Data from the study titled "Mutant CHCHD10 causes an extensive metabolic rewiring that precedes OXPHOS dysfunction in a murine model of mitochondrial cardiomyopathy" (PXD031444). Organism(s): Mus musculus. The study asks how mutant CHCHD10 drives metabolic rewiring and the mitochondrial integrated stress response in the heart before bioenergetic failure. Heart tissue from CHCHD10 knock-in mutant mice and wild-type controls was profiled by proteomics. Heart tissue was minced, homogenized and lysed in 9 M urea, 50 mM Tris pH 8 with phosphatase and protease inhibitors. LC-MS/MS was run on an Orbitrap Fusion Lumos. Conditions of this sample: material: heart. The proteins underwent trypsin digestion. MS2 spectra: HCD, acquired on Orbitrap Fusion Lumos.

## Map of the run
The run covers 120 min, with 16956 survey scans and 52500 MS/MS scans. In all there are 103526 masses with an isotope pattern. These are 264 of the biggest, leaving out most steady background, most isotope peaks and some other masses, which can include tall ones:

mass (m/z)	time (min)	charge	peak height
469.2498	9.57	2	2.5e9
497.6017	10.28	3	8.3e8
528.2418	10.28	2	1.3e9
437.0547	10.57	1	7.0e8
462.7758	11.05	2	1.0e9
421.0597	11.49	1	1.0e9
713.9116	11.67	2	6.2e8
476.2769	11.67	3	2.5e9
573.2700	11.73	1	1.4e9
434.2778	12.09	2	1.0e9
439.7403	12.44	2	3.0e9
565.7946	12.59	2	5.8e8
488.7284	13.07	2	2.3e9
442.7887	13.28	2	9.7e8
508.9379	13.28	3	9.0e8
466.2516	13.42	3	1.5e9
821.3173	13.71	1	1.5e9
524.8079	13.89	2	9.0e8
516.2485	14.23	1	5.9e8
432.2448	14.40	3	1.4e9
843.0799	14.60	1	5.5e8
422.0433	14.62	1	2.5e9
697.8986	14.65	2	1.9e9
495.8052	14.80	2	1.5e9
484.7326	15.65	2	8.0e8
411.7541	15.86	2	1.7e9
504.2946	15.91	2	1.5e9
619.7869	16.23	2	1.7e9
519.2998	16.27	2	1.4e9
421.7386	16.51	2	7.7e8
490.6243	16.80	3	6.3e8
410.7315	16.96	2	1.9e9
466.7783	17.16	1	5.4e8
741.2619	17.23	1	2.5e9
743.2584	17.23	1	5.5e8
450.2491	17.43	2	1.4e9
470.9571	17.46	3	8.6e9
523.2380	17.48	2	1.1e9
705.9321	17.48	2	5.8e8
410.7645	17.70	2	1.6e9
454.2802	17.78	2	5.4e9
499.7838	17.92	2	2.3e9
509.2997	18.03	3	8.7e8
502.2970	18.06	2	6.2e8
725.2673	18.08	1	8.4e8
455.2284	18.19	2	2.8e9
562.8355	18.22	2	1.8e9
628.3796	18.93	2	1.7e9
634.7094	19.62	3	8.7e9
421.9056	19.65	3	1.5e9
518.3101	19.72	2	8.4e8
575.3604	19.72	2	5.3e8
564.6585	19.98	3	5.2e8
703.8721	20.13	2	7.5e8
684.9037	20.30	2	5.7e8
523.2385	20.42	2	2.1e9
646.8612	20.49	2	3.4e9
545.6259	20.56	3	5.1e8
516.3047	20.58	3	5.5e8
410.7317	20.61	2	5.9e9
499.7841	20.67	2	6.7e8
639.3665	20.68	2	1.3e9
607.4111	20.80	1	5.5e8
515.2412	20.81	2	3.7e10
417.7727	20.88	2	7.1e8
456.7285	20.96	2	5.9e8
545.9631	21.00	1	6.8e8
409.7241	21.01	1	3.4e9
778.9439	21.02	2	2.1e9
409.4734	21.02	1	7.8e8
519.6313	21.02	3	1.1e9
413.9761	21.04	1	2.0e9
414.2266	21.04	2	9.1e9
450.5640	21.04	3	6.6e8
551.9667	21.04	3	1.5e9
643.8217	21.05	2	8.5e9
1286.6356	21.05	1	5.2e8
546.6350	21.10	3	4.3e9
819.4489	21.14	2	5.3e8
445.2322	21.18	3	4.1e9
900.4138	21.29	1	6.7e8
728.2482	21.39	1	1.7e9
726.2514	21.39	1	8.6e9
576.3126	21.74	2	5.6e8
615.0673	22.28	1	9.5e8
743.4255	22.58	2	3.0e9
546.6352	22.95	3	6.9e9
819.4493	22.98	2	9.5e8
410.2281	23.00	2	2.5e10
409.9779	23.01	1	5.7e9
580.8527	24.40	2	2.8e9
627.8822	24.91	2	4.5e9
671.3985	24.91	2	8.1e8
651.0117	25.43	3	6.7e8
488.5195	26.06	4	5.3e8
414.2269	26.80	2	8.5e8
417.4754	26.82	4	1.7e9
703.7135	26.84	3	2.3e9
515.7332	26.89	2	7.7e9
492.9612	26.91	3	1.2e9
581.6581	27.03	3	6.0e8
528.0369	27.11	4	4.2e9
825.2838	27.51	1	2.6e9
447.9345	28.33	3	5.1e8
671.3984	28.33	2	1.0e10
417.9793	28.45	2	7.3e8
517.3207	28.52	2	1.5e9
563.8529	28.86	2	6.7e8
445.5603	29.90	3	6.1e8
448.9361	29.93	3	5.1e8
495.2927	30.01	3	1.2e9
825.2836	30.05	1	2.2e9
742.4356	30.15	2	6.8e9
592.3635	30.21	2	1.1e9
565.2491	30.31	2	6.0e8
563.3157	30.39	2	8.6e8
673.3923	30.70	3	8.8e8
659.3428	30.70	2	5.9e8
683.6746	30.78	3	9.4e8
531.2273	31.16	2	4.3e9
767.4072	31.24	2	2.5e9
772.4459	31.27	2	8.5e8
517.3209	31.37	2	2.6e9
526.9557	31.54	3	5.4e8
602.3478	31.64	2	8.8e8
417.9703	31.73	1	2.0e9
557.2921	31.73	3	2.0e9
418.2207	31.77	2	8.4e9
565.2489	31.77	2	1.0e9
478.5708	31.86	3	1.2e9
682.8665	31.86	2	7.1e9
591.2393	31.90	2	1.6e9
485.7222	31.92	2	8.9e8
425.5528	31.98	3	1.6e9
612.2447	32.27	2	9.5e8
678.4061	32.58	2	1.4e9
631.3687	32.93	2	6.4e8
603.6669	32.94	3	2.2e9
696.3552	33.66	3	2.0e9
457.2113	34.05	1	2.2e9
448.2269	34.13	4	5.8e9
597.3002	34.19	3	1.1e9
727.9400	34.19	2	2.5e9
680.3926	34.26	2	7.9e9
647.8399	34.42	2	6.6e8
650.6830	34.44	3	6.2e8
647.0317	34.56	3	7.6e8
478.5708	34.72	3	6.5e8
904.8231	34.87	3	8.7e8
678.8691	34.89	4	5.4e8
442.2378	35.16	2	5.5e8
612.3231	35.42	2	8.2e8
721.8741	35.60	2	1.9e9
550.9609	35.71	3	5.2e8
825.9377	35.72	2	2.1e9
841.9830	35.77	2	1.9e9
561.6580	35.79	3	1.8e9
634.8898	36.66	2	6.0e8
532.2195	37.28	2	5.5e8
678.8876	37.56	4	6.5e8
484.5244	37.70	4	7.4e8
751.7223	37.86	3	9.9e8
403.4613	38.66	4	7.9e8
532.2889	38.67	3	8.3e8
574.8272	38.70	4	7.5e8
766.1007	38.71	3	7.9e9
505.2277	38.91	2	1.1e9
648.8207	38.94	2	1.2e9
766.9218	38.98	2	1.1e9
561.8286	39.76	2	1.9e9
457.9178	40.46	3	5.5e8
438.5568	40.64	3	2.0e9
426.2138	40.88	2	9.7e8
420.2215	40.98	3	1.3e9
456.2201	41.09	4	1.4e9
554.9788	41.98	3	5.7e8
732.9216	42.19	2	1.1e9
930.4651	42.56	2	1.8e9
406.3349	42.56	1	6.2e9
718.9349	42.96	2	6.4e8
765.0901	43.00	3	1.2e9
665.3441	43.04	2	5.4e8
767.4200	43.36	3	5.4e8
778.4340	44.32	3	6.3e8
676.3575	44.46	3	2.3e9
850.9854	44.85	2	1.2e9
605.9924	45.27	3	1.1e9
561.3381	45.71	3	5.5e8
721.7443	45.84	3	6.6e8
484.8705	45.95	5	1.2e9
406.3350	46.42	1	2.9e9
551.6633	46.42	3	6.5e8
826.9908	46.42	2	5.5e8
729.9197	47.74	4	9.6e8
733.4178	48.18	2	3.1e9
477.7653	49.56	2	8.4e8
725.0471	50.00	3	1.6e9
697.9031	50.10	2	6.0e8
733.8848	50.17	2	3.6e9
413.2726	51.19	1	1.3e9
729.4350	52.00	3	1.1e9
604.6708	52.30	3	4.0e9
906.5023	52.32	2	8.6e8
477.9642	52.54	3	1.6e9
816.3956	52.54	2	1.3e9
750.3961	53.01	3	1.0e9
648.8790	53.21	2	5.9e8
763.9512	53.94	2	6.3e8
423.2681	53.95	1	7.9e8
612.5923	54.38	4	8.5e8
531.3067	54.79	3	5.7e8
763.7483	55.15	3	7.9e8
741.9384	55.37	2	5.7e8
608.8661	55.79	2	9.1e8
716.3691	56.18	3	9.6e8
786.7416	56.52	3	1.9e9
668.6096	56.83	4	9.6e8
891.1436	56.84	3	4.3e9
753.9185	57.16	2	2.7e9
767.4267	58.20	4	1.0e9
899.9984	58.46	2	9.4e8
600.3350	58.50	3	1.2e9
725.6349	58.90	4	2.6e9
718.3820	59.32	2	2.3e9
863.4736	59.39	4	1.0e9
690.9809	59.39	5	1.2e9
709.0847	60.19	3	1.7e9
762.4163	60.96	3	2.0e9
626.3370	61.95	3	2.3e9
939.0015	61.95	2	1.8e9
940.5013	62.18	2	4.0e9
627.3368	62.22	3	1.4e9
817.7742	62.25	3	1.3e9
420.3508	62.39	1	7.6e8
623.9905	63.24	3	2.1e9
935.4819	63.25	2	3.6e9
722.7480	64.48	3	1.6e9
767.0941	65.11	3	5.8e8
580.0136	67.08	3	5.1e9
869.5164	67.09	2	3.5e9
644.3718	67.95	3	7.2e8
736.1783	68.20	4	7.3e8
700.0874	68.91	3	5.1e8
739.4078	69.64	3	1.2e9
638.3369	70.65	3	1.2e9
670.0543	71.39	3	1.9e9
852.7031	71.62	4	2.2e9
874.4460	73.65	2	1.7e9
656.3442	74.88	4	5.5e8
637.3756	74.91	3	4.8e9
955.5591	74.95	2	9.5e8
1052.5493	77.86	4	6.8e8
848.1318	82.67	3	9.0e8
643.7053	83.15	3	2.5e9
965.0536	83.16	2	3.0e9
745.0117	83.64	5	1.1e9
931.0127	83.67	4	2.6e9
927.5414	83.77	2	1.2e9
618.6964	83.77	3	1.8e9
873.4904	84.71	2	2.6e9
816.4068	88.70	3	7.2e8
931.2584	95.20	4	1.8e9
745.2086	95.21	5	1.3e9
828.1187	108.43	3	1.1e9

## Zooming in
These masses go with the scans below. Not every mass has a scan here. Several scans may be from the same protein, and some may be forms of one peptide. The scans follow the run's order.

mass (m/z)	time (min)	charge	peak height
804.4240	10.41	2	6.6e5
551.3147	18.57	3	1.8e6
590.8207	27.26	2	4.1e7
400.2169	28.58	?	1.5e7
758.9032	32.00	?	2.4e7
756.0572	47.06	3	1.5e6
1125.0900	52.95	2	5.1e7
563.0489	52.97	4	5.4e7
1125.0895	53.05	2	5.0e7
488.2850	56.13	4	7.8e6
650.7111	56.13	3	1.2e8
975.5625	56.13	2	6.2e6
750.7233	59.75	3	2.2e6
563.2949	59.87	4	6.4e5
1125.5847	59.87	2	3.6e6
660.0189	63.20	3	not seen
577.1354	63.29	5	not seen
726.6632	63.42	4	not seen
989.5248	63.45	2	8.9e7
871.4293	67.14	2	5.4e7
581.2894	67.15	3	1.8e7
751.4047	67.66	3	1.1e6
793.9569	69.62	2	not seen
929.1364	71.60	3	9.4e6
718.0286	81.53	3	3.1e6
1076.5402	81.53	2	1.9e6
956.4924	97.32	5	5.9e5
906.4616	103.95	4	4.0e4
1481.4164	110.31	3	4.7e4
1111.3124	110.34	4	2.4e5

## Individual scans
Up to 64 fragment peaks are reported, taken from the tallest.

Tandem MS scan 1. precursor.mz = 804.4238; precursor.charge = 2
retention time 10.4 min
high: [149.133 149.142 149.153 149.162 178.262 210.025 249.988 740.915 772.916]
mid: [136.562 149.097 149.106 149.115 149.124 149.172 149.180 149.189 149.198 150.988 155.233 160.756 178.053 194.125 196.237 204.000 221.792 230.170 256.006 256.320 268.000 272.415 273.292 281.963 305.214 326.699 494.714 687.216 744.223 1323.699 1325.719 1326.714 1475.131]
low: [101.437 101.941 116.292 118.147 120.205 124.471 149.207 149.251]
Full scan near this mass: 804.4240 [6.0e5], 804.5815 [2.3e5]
Ion assignments: nothing assigned
Proposed sequence: no peptide assigned

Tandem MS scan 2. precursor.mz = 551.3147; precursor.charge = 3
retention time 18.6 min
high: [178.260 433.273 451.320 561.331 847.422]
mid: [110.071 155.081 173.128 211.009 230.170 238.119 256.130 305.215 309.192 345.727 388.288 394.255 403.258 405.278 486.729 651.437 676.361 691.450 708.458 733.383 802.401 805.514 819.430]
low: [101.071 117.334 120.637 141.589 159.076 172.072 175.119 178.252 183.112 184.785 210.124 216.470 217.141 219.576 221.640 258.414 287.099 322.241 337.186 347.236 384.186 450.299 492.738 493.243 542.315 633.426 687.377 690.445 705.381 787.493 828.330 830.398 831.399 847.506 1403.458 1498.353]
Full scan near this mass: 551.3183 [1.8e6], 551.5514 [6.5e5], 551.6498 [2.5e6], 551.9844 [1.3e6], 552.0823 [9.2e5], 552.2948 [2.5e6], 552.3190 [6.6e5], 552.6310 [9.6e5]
Ion assignments: 451.320: y1+ | 651.437: y3+ | 708.458: y4+ | 805.514: y5+ | 403.258: y5++ | 433.273: b1+ | 561.331: b2+ | 676.361: b3+ | 733.383: b4+ | 847.422: b5+ | 633.426: y3-H2O+ | 690.445: y4-H2O+ | 345.727: y4-H2O++ | 787.493: y5-H2O+ | 394.255: y5-H2O++ | 830.398: b5-NH3+ | 405.278: a1+ | 705.381: a4+ | 819.430: a5+ | 155.081: PG internal | 159.076: GT internal | 172.072: GN internal | 238.119: PGT-H2O internal | 256.130: PGT internal | 287.099: N(+0.98)GN internal | 101.071: Q immonium | 305.215: intact tag
Proposed sequence: (+304.21)-QQN(+0.98)GNPGTVK(+304.21)
Confidence in the match: firm

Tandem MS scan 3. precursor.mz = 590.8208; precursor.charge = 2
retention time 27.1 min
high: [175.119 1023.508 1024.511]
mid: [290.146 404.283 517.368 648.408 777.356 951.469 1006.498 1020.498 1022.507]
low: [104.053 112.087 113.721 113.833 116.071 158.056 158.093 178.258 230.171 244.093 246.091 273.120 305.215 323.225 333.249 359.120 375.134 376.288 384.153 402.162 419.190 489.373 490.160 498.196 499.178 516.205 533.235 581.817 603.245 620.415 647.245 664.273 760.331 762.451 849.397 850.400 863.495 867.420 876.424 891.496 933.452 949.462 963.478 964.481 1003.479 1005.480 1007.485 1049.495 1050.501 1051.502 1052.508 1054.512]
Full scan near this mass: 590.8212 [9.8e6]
Ion assignments: 175.119: y1+ | 290.146: y2+ | 419.190: y3+ | 533.235: y4+ | 664.273: y5+ | 777.356: y6+ | 404.283: b1+ | 517.368: b2+ | 648.408: b3+ | 762.451: b4+ | 891.496: b5+ | 158.093: y1-NH3+ | 273.120: y2-NH3+ | 402.162: y3-NH3+ | 516.205: y4-NH3+ | 647.245: y5-NH3+ | 760.331: y6-NH3+ | 376.288: a1+ | 489.373: a2+ | 620.415: a3+ | 863.495: a5+ | 581.817: parent-H2O++ | 359.120: NED internal | 375.134: MNE internal | 490.160: MNED internal | 104.053: M immonium | 112.087: R-NH3 immonium | 305.215: intact tag
Proposed sequence: (+304.21)-VIMNEDR
Confidence in the match: firm

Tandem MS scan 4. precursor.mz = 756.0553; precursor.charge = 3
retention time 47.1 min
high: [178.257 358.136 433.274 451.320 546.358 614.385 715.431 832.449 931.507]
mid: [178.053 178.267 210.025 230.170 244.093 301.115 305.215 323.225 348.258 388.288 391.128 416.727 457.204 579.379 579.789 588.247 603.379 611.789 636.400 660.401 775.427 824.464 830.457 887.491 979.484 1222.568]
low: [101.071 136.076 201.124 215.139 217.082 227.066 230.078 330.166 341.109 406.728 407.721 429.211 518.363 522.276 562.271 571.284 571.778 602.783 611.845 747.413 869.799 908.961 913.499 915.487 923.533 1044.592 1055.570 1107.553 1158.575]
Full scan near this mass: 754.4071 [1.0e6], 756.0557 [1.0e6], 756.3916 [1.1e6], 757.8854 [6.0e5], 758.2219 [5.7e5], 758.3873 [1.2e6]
Ion assignments: 451.320: y1+ | 614.385: y2+ | 715.431: y3+ | 830.457: y4+ | 931.507: y5+ | 1044.592: y6+ | 433.274: b1+ | 546.358: b2+ | 603.379: b3+ | 660.401: b4+ | 775.427: b5+ | 832.449: b6+ | 979.484: b7+ | 1107.553: b8+ | 1222.568: b9+ | 406.728: y4-H2O++ | 913.499: y5-H2O+ | 915.487: b7-CH4SO+ | 1158.575: b9-CH4SO+ | 518.363: a2+ | 215.139: IT internal | 217.082: TD internal | 230.078: GGD internal | 244.093: QD internal | 330.166: DIT internal | 391.128: M(+15.99)QD internal | 101.071: Q immonium | 136.076: Y immonium | 305.215: intact tag
Proposed sequence: (+304.21)-QIGGDGM(+15.99)QDITDTYK(+304.21)
Confidence in the match: firm

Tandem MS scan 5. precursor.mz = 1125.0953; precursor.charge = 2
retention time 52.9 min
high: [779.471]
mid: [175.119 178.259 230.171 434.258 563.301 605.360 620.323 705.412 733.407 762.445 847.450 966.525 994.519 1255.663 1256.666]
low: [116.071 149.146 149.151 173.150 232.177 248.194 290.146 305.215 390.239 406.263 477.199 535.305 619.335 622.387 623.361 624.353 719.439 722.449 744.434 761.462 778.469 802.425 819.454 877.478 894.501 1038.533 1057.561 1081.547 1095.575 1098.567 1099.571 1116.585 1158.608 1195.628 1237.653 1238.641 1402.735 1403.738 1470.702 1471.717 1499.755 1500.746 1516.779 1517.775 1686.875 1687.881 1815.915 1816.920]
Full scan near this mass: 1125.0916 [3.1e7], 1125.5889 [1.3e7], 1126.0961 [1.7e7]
Ion assignments: 175.119: y1+ | 290.146: y2+ | 722.449: y3+ | 779.471: y4+ | 894.501: y5+ | 1057.561: y6+ | 1158.608: y7+ | 1255.663: y8+ | 1402.735: y9+ | 1516.779: y10+ | 1686.875: y12+ | 1815.915: y13+ | 434.258: b1+ | 563.301: b2+ | 620.323: b3+ | 733.407: b4+ | 847.450: b5+ | 994.519: b6+ | 1470.702: b10+ | 761.462: y4-H2O+ | 762.445: y4-NH3+ | 877.478: y5-NH3+ | 1237.653: y8-H2O+ | 1238.641: y8-NH3+ | 619.335: y8-H2O++ | 1499.755: y10-NH3+ | 406.263: a1+ | 535.305: a2+ | 705.412: a4+ | 819.454: a5+ | 966.525: a6+ | 1116.585: parent-NH3++ | 477.199: PTYD internal | 605.360: DGK(+304.21) internal | 305.215: intact tag | 1256.666: y8+ isotope | 1403.738: y9+ isotope | 1471.717: b10+ isotope | 1500.746: y10-NH3+ isotope | 1517.775: y10+ isotope | 1687.881: y12+ isotope
Proposed sequence: (+304.21)-EEGLNFPTYDGK(+304.21)DR
Confidence in the match: firm

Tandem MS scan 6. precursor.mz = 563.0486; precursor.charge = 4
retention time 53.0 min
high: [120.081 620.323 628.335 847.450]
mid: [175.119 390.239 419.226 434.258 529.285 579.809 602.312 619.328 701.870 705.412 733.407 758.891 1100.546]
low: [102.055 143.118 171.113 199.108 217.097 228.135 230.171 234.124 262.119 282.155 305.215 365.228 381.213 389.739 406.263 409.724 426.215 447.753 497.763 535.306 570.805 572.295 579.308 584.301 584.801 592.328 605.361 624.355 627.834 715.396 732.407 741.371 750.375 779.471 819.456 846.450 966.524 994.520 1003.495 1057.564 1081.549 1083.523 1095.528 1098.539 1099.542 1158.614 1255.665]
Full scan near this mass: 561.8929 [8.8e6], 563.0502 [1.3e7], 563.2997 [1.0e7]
The same neutral mass as scan 5, in a different charge state and at about the same time. Recurring here: that scan's b4+, b5+, b6+, y1+, y4+, y6+, y7+ and y8+.
Ion assignments: 175.119: y1+ | 779.471: y4+ | 390.239: y4++ | 447.753: y5++ | 1057.564: y6+ | 529.285: y6++ | 1158.614: y7+ | 579.809: y7++ | 1255.665: y8+ | 628.335: y8++ | 419.226: y8+++ | 701.870: y9++ | 758.891: y10++ | 434.258: b1+ | 620.323: b3+ | 733.407: b4+ | 847.450: b5+ | 994.520: b6+ | 570.805: y7-H2O++ | 619.328: y8-H2O++ | 750.375: y10-NH3++ | 602.312: b3-H2O+ | 715.396: b4-H2O+ | 406.263: a1+ | 535.306: a2+ | 592.328: a3+ | 705.412: a4+ | 819.456: a5+ | 966.524: a6+ | 143.118: GL-CO internal | 171.113: GL internal | 199.108: PT internal | 228.135: LN internal | 234.124: NF-CO internal | 262.119: NF internal | 605.361: DGK(+304.21) internal | 102.055: E immonium | 120.081: F immonium | 305.215: intact tag
Proposed sequence: (+304.21)-EEGLNFPTYDGK(+304.21)DR
Confidence in the match: firm

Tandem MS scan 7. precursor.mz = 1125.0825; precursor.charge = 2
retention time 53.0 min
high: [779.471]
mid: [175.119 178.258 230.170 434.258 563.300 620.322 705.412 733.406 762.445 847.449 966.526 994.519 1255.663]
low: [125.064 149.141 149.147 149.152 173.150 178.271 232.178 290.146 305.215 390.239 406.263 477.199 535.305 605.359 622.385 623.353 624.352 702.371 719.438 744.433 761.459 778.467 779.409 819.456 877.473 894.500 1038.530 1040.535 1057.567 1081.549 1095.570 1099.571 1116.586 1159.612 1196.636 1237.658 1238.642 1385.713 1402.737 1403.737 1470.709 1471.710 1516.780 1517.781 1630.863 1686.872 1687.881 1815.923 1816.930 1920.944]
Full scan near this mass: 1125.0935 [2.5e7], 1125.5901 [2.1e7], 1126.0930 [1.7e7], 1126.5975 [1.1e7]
Same neutral mass as scan 6, in a different charge state and at about the same time. The peaks in common include that scan's b3+, b4+, b5+, b6+, y1+, y4+, y6+ and y8+.
Ion assignments: 175.119: y1+ | 290.146: y2+ | 779.471: y4+ | 894.500: y5+ | 1057.567: y6+ | 1255.663: y8+ | 1402.737: y9+ | 1516.780: y10+ | 1686.872: y12+ | 1815.923: y13+ | 434.258: b1+ | 563.300: b2+ | 620.322: b3+ | 733.406: b4+ | 847.449: b5+ | 994.519: b6+ | 1470.709: b10+ | 761.459: y4-H2O+ | 762.445: y4-NH3+ | 877.473: y5-NH3+ | 1040.535: y6-NH3+ | 1237.658: y8-H2O+ | 1238.642: y8-NH3+ | 1385.713: y9-NH3+ | 406.263: a1+ | 535.305: a2+ | 705.412: a4+ | 819.456: a5+ | 966.526: a6+ | 1116.586: parent-NH3++ | 477.199: PTYD internal | 605.359: DGK(+304.21) internal | 305.215: intact tag | 1403.737: y9+ isotope | 1471.710: b10+ isotope | 1517.781: y10+ isotope | 1687.881: y12+ isotope | 1816.930: y13+ isotope
Proposed sequence: (+304.21)-EEGLNFPTYDGK(+304.21)DR
Confidence in the match: good

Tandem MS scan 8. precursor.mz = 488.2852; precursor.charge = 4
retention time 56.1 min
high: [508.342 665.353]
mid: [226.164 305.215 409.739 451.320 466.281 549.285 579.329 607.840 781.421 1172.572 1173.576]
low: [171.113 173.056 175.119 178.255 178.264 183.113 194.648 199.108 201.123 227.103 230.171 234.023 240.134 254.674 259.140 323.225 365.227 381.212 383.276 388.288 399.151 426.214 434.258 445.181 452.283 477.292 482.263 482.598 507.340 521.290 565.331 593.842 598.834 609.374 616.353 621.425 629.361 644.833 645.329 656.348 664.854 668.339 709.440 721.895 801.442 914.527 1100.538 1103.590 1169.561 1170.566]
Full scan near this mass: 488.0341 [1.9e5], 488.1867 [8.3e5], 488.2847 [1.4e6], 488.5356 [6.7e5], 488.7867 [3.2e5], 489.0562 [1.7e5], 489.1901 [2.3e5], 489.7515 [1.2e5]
Ion assignments: 451.320: y1+ | 226.164: y1++ | 508.342: y2+ | 254.674: y2++ | 621.425: y3+ | 434.258: b1+ | 549.285: b2+ | 409.739: b4++ | 466.281: b5++ | 579.329: b7++ | 607.840: b8++ | 665.353: b9++ | 721.895: b10++ | 801.442: b4-NH3+ | 914.527: b5-NH3+ | 598.834: b8-H2O++ | 656.348: b9-H2O++ | 521.290: a2+ | 171.113: LG internal | 173.056: GD internal | 199.108: PE-CO internal | 227.103: PE internal | 383.276: LRL internal | 399.151: PEGD internal | 305.215: intact tag
Proposed sequence: (+304.21)-EDLRLPEGDLGK(+304.21)
Confidence in the match: firm

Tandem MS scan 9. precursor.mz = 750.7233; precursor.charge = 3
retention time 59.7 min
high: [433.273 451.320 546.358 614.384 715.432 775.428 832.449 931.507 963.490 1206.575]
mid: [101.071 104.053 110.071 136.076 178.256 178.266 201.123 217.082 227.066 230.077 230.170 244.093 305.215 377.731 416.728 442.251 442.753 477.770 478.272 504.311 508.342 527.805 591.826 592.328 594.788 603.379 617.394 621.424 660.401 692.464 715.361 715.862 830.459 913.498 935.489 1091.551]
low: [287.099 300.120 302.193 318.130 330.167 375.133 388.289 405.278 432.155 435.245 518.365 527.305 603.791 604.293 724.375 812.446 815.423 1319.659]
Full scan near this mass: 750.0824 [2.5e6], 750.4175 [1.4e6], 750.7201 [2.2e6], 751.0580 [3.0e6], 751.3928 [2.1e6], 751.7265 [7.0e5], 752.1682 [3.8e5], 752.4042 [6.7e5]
Compared with scan 4, this peptide measures about 16.00 Da lighter. The peaks in common include that scan's b4+, b5+, b6+, y1+, y2+, y3+, y4+ and y5+. Shifted by that mass: that scan's b7+ to 963.490, b8+ to 1091.551, b9+ to 1206.575.
Ion assignments: 451.320: y1+ | 614.384: y2+ | 715.432: y3+ | 830.459: y4+ | 931.507: y5+ | 433.273: b1+ | 546.358: b2+ | 603.379: b3+ | 660.401: b4+ | 775.428: b5+ | 832.449: b6+ | 963.490: b7+ | 1091.551: b8+ | 1206.575: b9+ | 1319.659: b10+ | 812.446: y4-H2O+ | 913.498: y5-H2O+ | 815.423: b6-NH3+ | 405.278: a1+ | 518.365: a2+ | 935.489: a7+ | 217.082: TD internal | 230.077: GGD internal | 244.093: QD internal | 287.099: GGDG internal | 300.120: TDT-H2O internal | 318.130: TDT internal | 330.167: DIT internal | 375.133: MQD internal | 432.155: DGMQ internal | 101.071: Q immonium | 104.053: M immonium | 136.076: Y immonium | 305.215: intact tag
Proposed sequence: (+304.21)-QIGGDGMQDITDTYK(+304.21)
Confidence in the match: firm

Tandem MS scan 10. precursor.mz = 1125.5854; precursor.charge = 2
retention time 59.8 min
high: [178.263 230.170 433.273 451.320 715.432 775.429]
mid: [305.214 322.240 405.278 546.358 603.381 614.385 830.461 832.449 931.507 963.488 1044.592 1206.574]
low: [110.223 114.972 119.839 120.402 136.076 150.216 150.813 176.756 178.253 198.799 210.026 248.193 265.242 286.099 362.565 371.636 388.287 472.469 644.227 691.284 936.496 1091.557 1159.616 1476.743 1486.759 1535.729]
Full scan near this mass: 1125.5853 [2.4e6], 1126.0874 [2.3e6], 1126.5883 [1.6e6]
The same neutral mass as scan 9, in a different charge state and at about the same time. The peaks in common include that scan's b7+, b8+, b9+, y1+, y2+, y3+, y4+ and y5+.
Ion assignments: 451.320: y1+ | 614.385: y2+ | 715.432: y3+ | 830.461: y4+ | 931.507: y5+ | 1044.592: y6+ | 1159.616: y7+ | 433.273: b1+ | 546.358: b2+ | 603.381: b3+ | 775.429: b5+ | 832.449: b6+ | 963.488: b7+ | 1091.557: b8+ | 1206.574: b9+ | 1535.729: b12+ | 405.278: a1+ | 136.076: Y immonium | 305.214: intact tag
Proposed sequence: (+304.21)-QIGGDGMQDITDTYK(+304.21)
Confidence in the match: firm

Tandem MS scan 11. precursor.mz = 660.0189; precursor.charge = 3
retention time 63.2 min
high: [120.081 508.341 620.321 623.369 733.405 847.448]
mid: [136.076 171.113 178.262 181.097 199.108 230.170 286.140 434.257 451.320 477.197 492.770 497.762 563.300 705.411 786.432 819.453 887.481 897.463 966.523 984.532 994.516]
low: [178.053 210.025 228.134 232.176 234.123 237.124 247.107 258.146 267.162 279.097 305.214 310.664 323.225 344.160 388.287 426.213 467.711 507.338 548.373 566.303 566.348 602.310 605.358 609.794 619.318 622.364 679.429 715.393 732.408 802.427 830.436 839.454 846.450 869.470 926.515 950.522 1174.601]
Relative to scan 7, the neutral mass is about 271.12 Da lighter. The peaks in common include scan 7's b1+, b2+, b3+, b4+, b5+ and b6+. Shifted by that mass: that scan's y8+ to 984.532 (y6+ here).
Ion assignments: 451.320: y1+ | 508.341: y2+ | 623.369: y3+ | 786.432: y4+ | 887.481: y5+ | 984.532: y6+ | 492.770: y6++ | 566.303: y7++ | 434.257: b1+ | 563.300: b2+ | 620.321: b3+ | 733.405: b4+ | 847.448: b5+ | 994.516: b6+ | 605.358: y3-H2O+ | 869.470: y5-H2O+ | 966.523: y6-H2O+ | 602.310: b3-H2O+ | 715.393: b4-H2O+ | 1174.601: b8-H2O+ | 705.411: a4+ | 819.453: a5+ | 171.113: GL internal | 181.097: PT-H2O internal | 199.108: PT internal | 228.134: LN internal | 279.097: YD internal | 477.197: PTYD internal | 120.081: F immonium | 136.076: Y immonium | 305.214: intact tag
Proposed sequence: (+304.21)-EEGLNFPTYDGK(+304.21)
Confidence in the match: firm

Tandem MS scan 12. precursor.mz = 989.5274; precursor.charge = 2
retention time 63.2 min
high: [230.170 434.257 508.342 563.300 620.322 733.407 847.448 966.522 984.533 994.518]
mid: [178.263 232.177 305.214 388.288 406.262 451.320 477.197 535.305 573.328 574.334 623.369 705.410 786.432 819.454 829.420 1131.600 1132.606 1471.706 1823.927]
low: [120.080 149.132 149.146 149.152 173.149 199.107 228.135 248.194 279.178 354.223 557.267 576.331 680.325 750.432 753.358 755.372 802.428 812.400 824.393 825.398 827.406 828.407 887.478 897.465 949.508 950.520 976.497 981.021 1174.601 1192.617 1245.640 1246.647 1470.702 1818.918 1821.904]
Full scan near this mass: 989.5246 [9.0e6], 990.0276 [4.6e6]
Same neutral mass as scan 11, in a different charge state and at about the same time. Shared peaks include scan 11's b5+, b6+, y1+, y2+, y3+, y4+, y5+ and y6+.
Ion assignments: 451.320: y1+ | 508.342: y2+ | 623.369: y3+ | 786.432: y4+ | 887.478: y5+ | 984.533: y6+ | 1131.600: y7+ | 1245.640: y8+ | 434.257: b1+ | 563.300: b2+ | 620.322: b3+ | 733.407: b4+ | 847.448: b5+ | 994.518: b6+ | 1192.617: b8+ | 1470.702: b10+ | 966.522: y6-H2O+ | 1174.601: b8-H2O+ | 406.262: a1+ | 535.305: a2+ | 705.410: a4+ | 819.454: a5+ | 199.107: PT internal | 228.135: LN internal | 477.197: PTYD internal | 120.080: F immonium | 305.214: intact tag | 1132.606: y7+ isotope | 1246.647: y8+ isotope
Proposed sequence: (+304.21)-EEGLNFPTYDGK(+304.21)
Confidence in the match: firm

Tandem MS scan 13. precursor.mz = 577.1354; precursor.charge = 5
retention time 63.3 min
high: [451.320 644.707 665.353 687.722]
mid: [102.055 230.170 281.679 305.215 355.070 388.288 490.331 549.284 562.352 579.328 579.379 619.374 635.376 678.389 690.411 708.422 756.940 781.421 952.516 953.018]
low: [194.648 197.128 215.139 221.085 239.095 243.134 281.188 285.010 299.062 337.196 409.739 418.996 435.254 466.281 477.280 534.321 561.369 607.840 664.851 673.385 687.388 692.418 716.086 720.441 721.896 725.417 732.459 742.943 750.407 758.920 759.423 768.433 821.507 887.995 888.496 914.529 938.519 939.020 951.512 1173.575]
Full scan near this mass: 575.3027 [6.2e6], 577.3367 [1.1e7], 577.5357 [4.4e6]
Relative to scan 8, this peptide measures about 931.53 Da heavier. Shared peaks include scan 8's b2+, b4++, b5++, b7++, b8++, b9++, b10++ and y1+. Moved by the same mass, divided by the ion's charge: that scan's y2++ to 720.441 (y7++ here).
Ion assignments: 451.320: y1+ | 579.379: y2+ | 708.422: y3+ | 821.507: y4+ | 720.441: y7++ | 549.284: b2+ | 409.739: b4++ | 466.281: b5++ | 579.328: b7++ | 607.840: b8++ | 665.353: b9++ | 721.896: b10++ | 750.407: b11++ | 644.707: b12+++ | 687.722: b13+++ | 725.417: b14+++ | 768.433: b15+++ | 561.369: y2-H2O+ | 562.352: y2-NH3+ | 281.679: y2-NH3++ | 690.411: y3-H2O+ | 914.529: b5-NH3+ | 215.139: EI-CO internal | 243.134: EI internal | 490.331: GK(+304.21) internal | 619.374: GK(+304.21)E internal | 732.459: LGK(+304.21)E internal | 102.055: E immonium | 305.215: intact tag
Proposed sequence: (+304.21)-EDLRLPEGDLGK(+304.21)EIEQK(+304.21)
Confidence in the match: firm

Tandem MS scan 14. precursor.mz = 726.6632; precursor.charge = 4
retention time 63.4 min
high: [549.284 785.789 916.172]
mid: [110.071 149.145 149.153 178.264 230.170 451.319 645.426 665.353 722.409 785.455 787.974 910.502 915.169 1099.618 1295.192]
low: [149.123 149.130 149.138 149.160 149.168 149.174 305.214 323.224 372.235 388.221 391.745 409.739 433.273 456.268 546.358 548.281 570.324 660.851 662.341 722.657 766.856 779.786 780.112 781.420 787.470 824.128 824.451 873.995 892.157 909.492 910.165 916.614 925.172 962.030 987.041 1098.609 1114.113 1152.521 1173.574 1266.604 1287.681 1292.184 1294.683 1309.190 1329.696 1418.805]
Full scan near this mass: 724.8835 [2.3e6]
Against scan 13, the neutral mass is about 21.98 Da heavier. Recurring here: scan 13's b2+, b4++, b9++ and y1+.
Ion assignments: 451.319: y1+ | 787.974: y8++ | 873.995: y10++ | 987.041: y12++ | 785.789: y15+++ | 824.128: y16+++ | 549.284: b2+ | 409.739: b4++ | 1329.696: b9+ | 665.353: b9++ | 1098.609: b14++ | 570.324: b7-H2O++ | 722.409: parent-NH3++++ | 305.214: intact tag | 722.657: parent-NH3++++ isotope
Proposed sequence: (+304.21)-EDLRLPEGDLGK(+304.21)EIEQK(+304.21) with a sodium ion in place of a proton (+21.982 Da) (unlocalised)
Confidence in the match: good

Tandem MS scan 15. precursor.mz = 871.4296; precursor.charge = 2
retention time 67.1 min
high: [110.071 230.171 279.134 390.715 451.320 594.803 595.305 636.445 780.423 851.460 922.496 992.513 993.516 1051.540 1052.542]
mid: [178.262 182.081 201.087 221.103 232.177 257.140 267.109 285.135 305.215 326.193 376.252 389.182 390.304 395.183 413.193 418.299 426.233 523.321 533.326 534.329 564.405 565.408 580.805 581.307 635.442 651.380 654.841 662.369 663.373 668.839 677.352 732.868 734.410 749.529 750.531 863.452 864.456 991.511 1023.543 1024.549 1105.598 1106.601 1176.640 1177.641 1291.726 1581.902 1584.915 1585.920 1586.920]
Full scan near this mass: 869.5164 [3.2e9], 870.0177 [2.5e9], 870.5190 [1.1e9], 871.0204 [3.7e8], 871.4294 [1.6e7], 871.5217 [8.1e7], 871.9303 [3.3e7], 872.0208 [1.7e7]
Ion assignments: 182.081: y1+ | 279.134: y2+ | 376.252: b1+ | 523.321: b2+ | 651.380: b3+ | 780.423: b4+ | 851.460: b5+ | 922.496: b6+ | 1051.540: b7+ | 594.803: b8++ | 389.182: y3-H2O+ | 1023.543: a7+ | 413.193: HFQ internal | 110.071: H immonium | 305.215: intact tag | 595.305: b8++ isotope | 1024.549: a7+ isotope | 1052.542: b7+ isotope
Proposed sequence: (+304.21)-AFQEAAEHFQPY
Confidence in the match: firm

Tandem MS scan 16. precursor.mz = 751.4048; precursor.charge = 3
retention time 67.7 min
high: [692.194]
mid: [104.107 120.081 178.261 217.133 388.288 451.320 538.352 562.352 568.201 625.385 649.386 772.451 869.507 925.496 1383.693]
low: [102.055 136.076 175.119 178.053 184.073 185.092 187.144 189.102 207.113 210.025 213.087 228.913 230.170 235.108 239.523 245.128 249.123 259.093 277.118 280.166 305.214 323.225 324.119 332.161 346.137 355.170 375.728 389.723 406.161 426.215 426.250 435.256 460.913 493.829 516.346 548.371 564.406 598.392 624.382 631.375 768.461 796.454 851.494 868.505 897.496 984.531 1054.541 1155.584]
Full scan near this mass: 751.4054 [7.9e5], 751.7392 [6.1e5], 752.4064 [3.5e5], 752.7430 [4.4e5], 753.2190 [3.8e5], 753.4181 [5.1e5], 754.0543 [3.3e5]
Ion assignments: 451.320: y1+ | 538.352: y2+ | 625.385: y3+ | 772.451: y4+ | 869.507: y5+ | 435.256: y5++ | 984.531: y6+ | 562.352: b2+ | 649.386: b3+ | 796.454: b4+ | 925.496: b5+ | 1054.541: b6+ | 1155.584: b7+ | 1383.693: b9+ | 851.494: y5-H2O+ | 426.250: y5-H2O++ | 631.375: b3-H2O+ | 389.723: b4-H2O++ | 768.461: a4+ | 897.496: a5+ | 332.161: PFS internal | 406.161: FEE internal | 102.055: E immonium | 120.081: F immonium | 305.214: intact tag
Proposed sequence: K(+304.21)ESFEETLDPFSSK(+304.21)
Confidence in the match: good

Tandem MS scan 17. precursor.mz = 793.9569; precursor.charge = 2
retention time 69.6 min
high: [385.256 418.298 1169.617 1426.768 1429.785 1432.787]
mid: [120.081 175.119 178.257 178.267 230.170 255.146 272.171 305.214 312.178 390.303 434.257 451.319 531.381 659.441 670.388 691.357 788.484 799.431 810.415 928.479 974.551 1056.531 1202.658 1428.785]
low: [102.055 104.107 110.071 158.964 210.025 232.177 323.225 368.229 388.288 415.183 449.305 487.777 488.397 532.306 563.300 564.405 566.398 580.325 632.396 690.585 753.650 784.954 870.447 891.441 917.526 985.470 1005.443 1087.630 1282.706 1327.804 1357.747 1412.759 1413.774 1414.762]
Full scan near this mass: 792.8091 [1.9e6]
Ion assignments: 175.119: y1+ | 272.171: y2+ | 385.256: y3+ | 670.388: y6+ | 799.431: y7+ | 928.479: y8+ | 1056.531: y9+ | 1169.617: y10+ | 418.298: b1+ | 531.381: b2+ | 659.441: b3+ | 788.484: b4+ | 917.526: b5+ | 974.551: b6+ | 1087.630: b7+ | 1202.658: b8+ | 255.146: y2-NH3+ | 368.229: y3-NH3+ | 390.303: a1+ | 784.954: parent-H2O++ | 415.183: EGID internal | 102.055: E immonium | 305.214: intact tag
Proposed sequence: (+304.21)-ILQEEGIDLPR
Confidence in the match: firm

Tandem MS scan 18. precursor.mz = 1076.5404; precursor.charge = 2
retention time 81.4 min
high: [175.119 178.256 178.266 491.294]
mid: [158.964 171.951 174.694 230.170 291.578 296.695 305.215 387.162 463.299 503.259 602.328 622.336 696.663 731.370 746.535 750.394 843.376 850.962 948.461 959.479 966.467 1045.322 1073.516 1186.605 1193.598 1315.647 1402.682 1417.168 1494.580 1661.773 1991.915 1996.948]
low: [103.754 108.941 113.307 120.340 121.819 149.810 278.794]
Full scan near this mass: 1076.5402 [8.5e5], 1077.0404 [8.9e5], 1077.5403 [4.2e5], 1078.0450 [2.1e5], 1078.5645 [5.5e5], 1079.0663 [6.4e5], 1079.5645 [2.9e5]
Ion assignments: 175.119: y1+ | 503.259: y4+ | 602.328: y5+ | 731.370: y6+ | 959.479: y8+ | 1073.516: y9+ | 1186.605: y10+ | 1315.647: y11+ | 1402.682: y12+ | 1661.773: y14+ | 491.294: b1+ | 622.336: b2+ | 750.394: b3+ | 966.467: b5+ | 1193.598: b7+ | 387.162: y3-NH3+ | 843.376: y7-NH3+ | 948.461: b5-H2O+ | 463.299: a1+ | 305.215: intact tag
Proposed sequence: (+304.21)-WMQSELNVEEVVNDR
Confidence in the match: firm

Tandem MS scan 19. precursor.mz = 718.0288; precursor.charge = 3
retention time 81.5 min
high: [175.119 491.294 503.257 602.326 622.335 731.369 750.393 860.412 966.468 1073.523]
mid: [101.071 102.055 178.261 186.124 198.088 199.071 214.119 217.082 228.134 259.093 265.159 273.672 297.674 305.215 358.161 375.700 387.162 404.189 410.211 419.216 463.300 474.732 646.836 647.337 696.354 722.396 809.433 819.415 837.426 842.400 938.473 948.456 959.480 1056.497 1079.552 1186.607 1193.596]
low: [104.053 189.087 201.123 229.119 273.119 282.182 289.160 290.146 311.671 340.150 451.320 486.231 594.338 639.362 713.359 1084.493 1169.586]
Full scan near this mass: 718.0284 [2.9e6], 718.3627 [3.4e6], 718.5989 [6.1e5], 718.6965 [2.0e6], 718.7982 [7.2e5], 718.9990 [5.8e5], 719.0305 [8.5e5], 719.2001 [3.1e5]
Same neutral mass as scan 18, at another charge and at about the same time. The peaks in common include that scan's b7+, y1+, y4+, y5+, y6+, y8+, y9+ and y10+.
Ion assignments: 175.119: y1+ | 290.146: y2+ | 404.189: y3+ | 503.257: y4+ | 602.326: y5+ | 731.369: y6+ | 860.412: y7+ | 959.480: y8+ | 1073.523: y9+ | 1186.607: y10+ | 491.294: b1+ | 622.335: b2+ | 750.393: b3+ | 837.426: b4+ | 966.468: b5+ | 1079.552: b6+ | 1193.596: b7+ | 273.119: y2-NH3+ | 387.162: y3-NH3+ | 486.231: y4-NH3+ | 713.359: y6-H2O+ | 842.400: y7-H2O+ | 1056.497: y9-NH3+ | 1169.586: y10-NH3+ | 819.415: b4-H2O+ | 948.456: b5-H2O+ | 463.300: a1+ | 594.338: a2+ | 722.396: a3+ | 809.433: a4+ | 938.473: a5+ | 186.124: NV-CO internal | 189.087: SE-CO internal | 199.071: SE-H2O internal | 201.123: VE-CO internal | 214.119: NV internal | 217.082: SE internal | 228.134: LN internal | 229.119: VE internal | 259.093: EE internal | 340.150: VEE-H2O internal | 358.161: VEE internal | 101.071: Q immonium | 102.055: E immonium | 104.053: M immonium | 305.215: intact tag
Proposed sequence: (+304.21)-WMQSELNVEEVVNDR
Confidence in the match: firm

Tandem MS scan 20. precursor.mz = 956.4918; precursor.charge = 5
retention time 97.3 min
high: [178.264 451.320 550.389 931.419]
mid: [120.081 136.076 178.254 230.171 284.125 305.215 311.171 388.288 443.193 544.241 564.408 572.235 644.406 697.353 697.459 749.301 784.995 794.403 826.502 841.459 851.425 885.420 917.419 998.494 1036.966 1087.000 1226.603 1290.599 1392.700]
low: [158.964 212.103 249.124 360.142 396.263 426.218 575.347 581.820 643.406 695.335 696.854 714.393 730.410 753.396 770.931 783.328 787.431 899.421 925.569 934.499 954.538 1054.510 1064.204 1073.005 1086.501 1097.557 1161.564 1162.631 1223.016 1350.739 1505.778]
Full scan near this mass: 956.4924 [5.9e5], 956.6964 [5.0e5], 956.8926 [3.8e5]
Ion assignments: 451.320: y1+ | 550.389: y2+ | 697.459: y3+ | 826.502: y4+ | 925.569: y5+ | 695.335: b3+ | 794.403: b4+ | 851.425: b5+ | 998.494: b6+ | 1161.564: b7+ | 1290.599: b8+ | 575.347: y7-H2O++ | 730.410: b4-CH4SO+ | 787.431: b5-CH4SO+ | 934.499: b6-CH4SO+ | 1097.557: b7-CH4SO+ | 1226.603: b8-CH4SO+ | 311.171: PNV internal | 360.142: TEE internal | 644.406: PNK(+304.21) internal | 749.301: PYTEEE internal | 120.081: F immonium | 136.076: Y immonium | 305.215: intact tag
Proposed sequence: (+304.21)-M(+15.99)NEVGFYEPFM(+15.99)DEPNVIPNK(+304.21)PYTEEELVEFVK(+304.21)
Confidence in the match: good

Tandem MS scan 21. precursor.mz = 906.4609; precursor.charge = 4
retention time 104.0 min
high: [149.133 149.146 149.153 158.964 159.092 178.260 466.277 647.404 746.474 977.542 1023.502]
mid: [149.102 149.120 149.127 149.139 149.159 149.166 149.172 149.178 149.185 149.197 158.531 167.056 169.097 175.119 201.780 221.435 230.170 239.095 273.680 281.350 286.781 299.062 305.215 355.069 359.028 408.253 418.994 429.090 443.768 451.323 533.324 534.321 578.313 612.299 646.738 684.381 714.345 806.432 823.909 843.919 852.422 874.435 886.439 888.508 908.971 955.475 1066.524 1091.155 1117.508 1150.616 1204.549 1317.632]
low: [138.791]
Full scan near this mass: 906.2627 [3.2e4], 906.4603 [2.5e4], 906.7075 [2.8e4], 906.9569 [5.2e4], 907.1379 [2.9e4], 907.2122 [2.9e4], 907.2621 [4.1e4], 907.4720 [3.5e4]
Ion assignments: 175.119: y1+ | 466.277: y4+ | 684.381: y6+ | 886.439: y8+ | 1023.502: y9+ | 852.422: y16++ | 908.971: y17++ | 534.321: b3+ | 647.404: b4+ | 746.474: b5+ | 977.542: b7+ | 843.919: y16-NH3++ | 159.092: W immonium | 305.215: intact tag
Proposed sequence: (+304.21)-GATLVC(+57.02)AWAEEGADALGPDGQLLHSDAFPPPR
Confidence in the match: good

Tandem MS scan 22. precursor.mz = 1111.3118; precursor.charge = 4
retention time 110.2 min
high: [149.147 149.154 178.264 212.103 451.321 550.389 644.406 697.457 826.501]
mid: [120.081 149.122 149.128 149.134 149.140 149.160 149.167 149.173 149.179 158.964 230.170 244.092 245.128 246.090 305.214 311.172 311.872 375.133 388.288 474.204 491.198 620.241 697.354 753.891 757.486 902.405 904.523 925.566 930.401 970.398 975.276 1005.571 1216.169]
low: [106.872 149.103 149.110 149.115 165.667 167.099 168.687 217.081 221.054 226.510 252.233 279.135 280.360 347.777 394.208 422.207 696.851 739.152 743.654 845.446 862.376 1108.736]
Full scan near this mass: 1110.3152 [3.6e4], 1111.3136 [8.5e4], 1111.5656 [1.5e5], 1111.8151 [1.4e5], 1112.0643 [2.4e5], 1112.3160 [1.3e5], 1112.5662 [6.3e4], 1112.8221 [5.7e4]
Compared with scan 20, the neutral mass is about 336.20 Da lighter. Recurring here: that scan's y1+, y2+, y3+, y4+ and y5+.
Ion assignments: 451.321: y1+ | 550.389: y2+ | 697.457: y3+ | 826.501: y4+ | 925.566: y5+ | 845.446: y11++ | 246.090: b2+ | 375.133: b3+ | 474.204: b4+ | 970.398: b8+ | 311.172: PNV internal | 491.198: PFMD internal | 620.241: PFMDE internal | 644.406: PNK(+304.21) internal | 757.486: IPNK(+304.21) internal | 904.523: PNK(+304.21)PY internal | 1005.571: PNK(+304.21)PYT internal | 120.081: F immonium | 305.214: intact tag
Proposed sequence: MNEVGFYEPFMDEPNVIPNK(+304.21)PYTEEELVEFVK(+304.21)
Confidence in the match: good

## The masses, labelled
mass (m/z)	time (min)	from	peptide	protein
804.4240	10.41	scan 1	unknown	-
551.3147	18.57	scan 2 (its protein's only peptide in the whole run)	(+304.21)-QQN(+0.98)GNPGTVK(+304.21)	Pdlim5 (rests on one peptide)
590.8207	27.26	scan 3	(+304.21)-VIMNEDR	F13a1
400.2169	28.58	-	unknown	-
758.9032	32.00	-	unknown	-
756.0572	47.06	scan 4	(+304.21)-QIGGDGM(+15.99)QDITDTYK(+304.21)	F13a1
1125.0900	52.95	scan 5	(+304.21)-EEGLNFPTYDGK(+304.21)DR	Casq2
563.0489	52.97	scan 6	(+304.21)-EEGLNFPTYDGK(+304.21)DR	Casq2
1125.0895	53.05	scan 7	(+304.21)-EEGLNFPTYDGK(+304.21)DR	Casq2
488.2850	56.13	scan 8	(+304.21)-EDLRLPEGDLGK(+304.21)	Eif5a
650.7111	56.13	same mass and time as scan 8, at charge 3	(+304.21)-EDLRLPEGDLGK(+304.21)	Eif5a
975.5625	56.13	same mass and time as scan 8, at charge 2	(+304.21)-EDLRLPEGDLGK(+304.21)	Eif5a
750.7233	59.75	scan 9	(+304.21)-QIGGDGMQDITDTYK(+304.21)	F13a1
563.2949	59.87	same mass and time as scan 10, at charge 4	(+304.21)-QIGGDGMQDITDTYK(+304.21)	F13a1
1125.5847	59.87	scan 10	(+304.21)-QIGGDGMQDITDTYK(+304.21)	F13a1
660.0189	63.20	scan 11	(+304.21)-EEGLNFPTYDGK(+304.21)	Casq2
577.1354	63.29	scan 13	(+304.21)-EDLRLPEGDLGK(+304.21)EIEQK(+304.21)	Eif5a
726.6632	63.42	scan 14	(+304.21)-EDLRLPEGDLGK(+304.21)EIEQK(+304.21), carrying a sodium ion in place of a proton (+21.982 Da) at an undetermined site	Eif5a
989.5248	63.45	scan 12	(+304.21)-EEGLNFPTYDGK(+304.21)	Casq2
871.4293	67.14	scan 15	(+304.21)-AFQEAAEHFQPY	Casq2
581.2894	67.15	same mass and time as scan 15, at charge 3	(+304.21)-AFQEAAEHFQPY	Casq2
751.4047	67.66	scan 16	K(+304.21)ESFEETLDPFSSK(+304.21)	F13a1
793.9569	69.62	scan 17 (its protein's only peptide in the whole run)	(+304.21)-ILQEEGIDLPR	Ppip5k1 (rests on one peptide)
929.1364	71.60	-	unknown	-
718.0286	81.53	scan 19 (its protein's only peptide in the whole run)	(+304.21)-WMQSELNVEEVVNDR	Mix23 (rests on one peptide)
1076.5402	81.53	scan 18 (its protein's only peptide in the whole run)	(+304.21)-WMQSELNVEEVVNDR	Mix23 (rests on one peptide)
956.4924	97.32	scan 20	(+304.21)-M(+15.99)NEVGFYEPFM(+15.99)DEPNVIPNK(+304.21)PYTEEELVEFVK(+304.21)	Casq2
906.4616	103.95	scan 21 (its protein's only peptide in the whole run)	(+304.21)-GATLVC(+57.02)AWAEEGADALGPDGQLLHSDAFPPPR	Khk (rests on one peptide)
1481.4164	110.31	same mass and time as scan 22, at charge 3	MNEVGFYEPFMDEPNVIPNK(+304.21)PYTEEELVEFVK(+304.21)	Casq2
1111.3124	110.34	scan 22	MNEVGFYEPFMDEPNVIPNK(+304.21)PYTEEELVEFVK(+304.21)	Casq2

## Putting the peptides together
- Scans 3, 4, 9, 10 and 16: 3 peptides of Coagulation factor XIII A chain (F13a1, Q8BH61). These scans cover residues 135-141, 469-483 and 571-584 of its 732 residues.
- Scans 5, 6, 7, 11, 12, 15, 20 and 22: 4 peptides of Calsequestrin-2 (Casq2, O09161). These scans cover residues 20-33, 181-192 and 211-242 of its 415 residues.
- Scans 8, 13 and 14: 2 peptides of Eukaryotic translation initiation factor 5A-1 (Eif5a, P63242). These scans cover residues 110-126 of its 154 residues.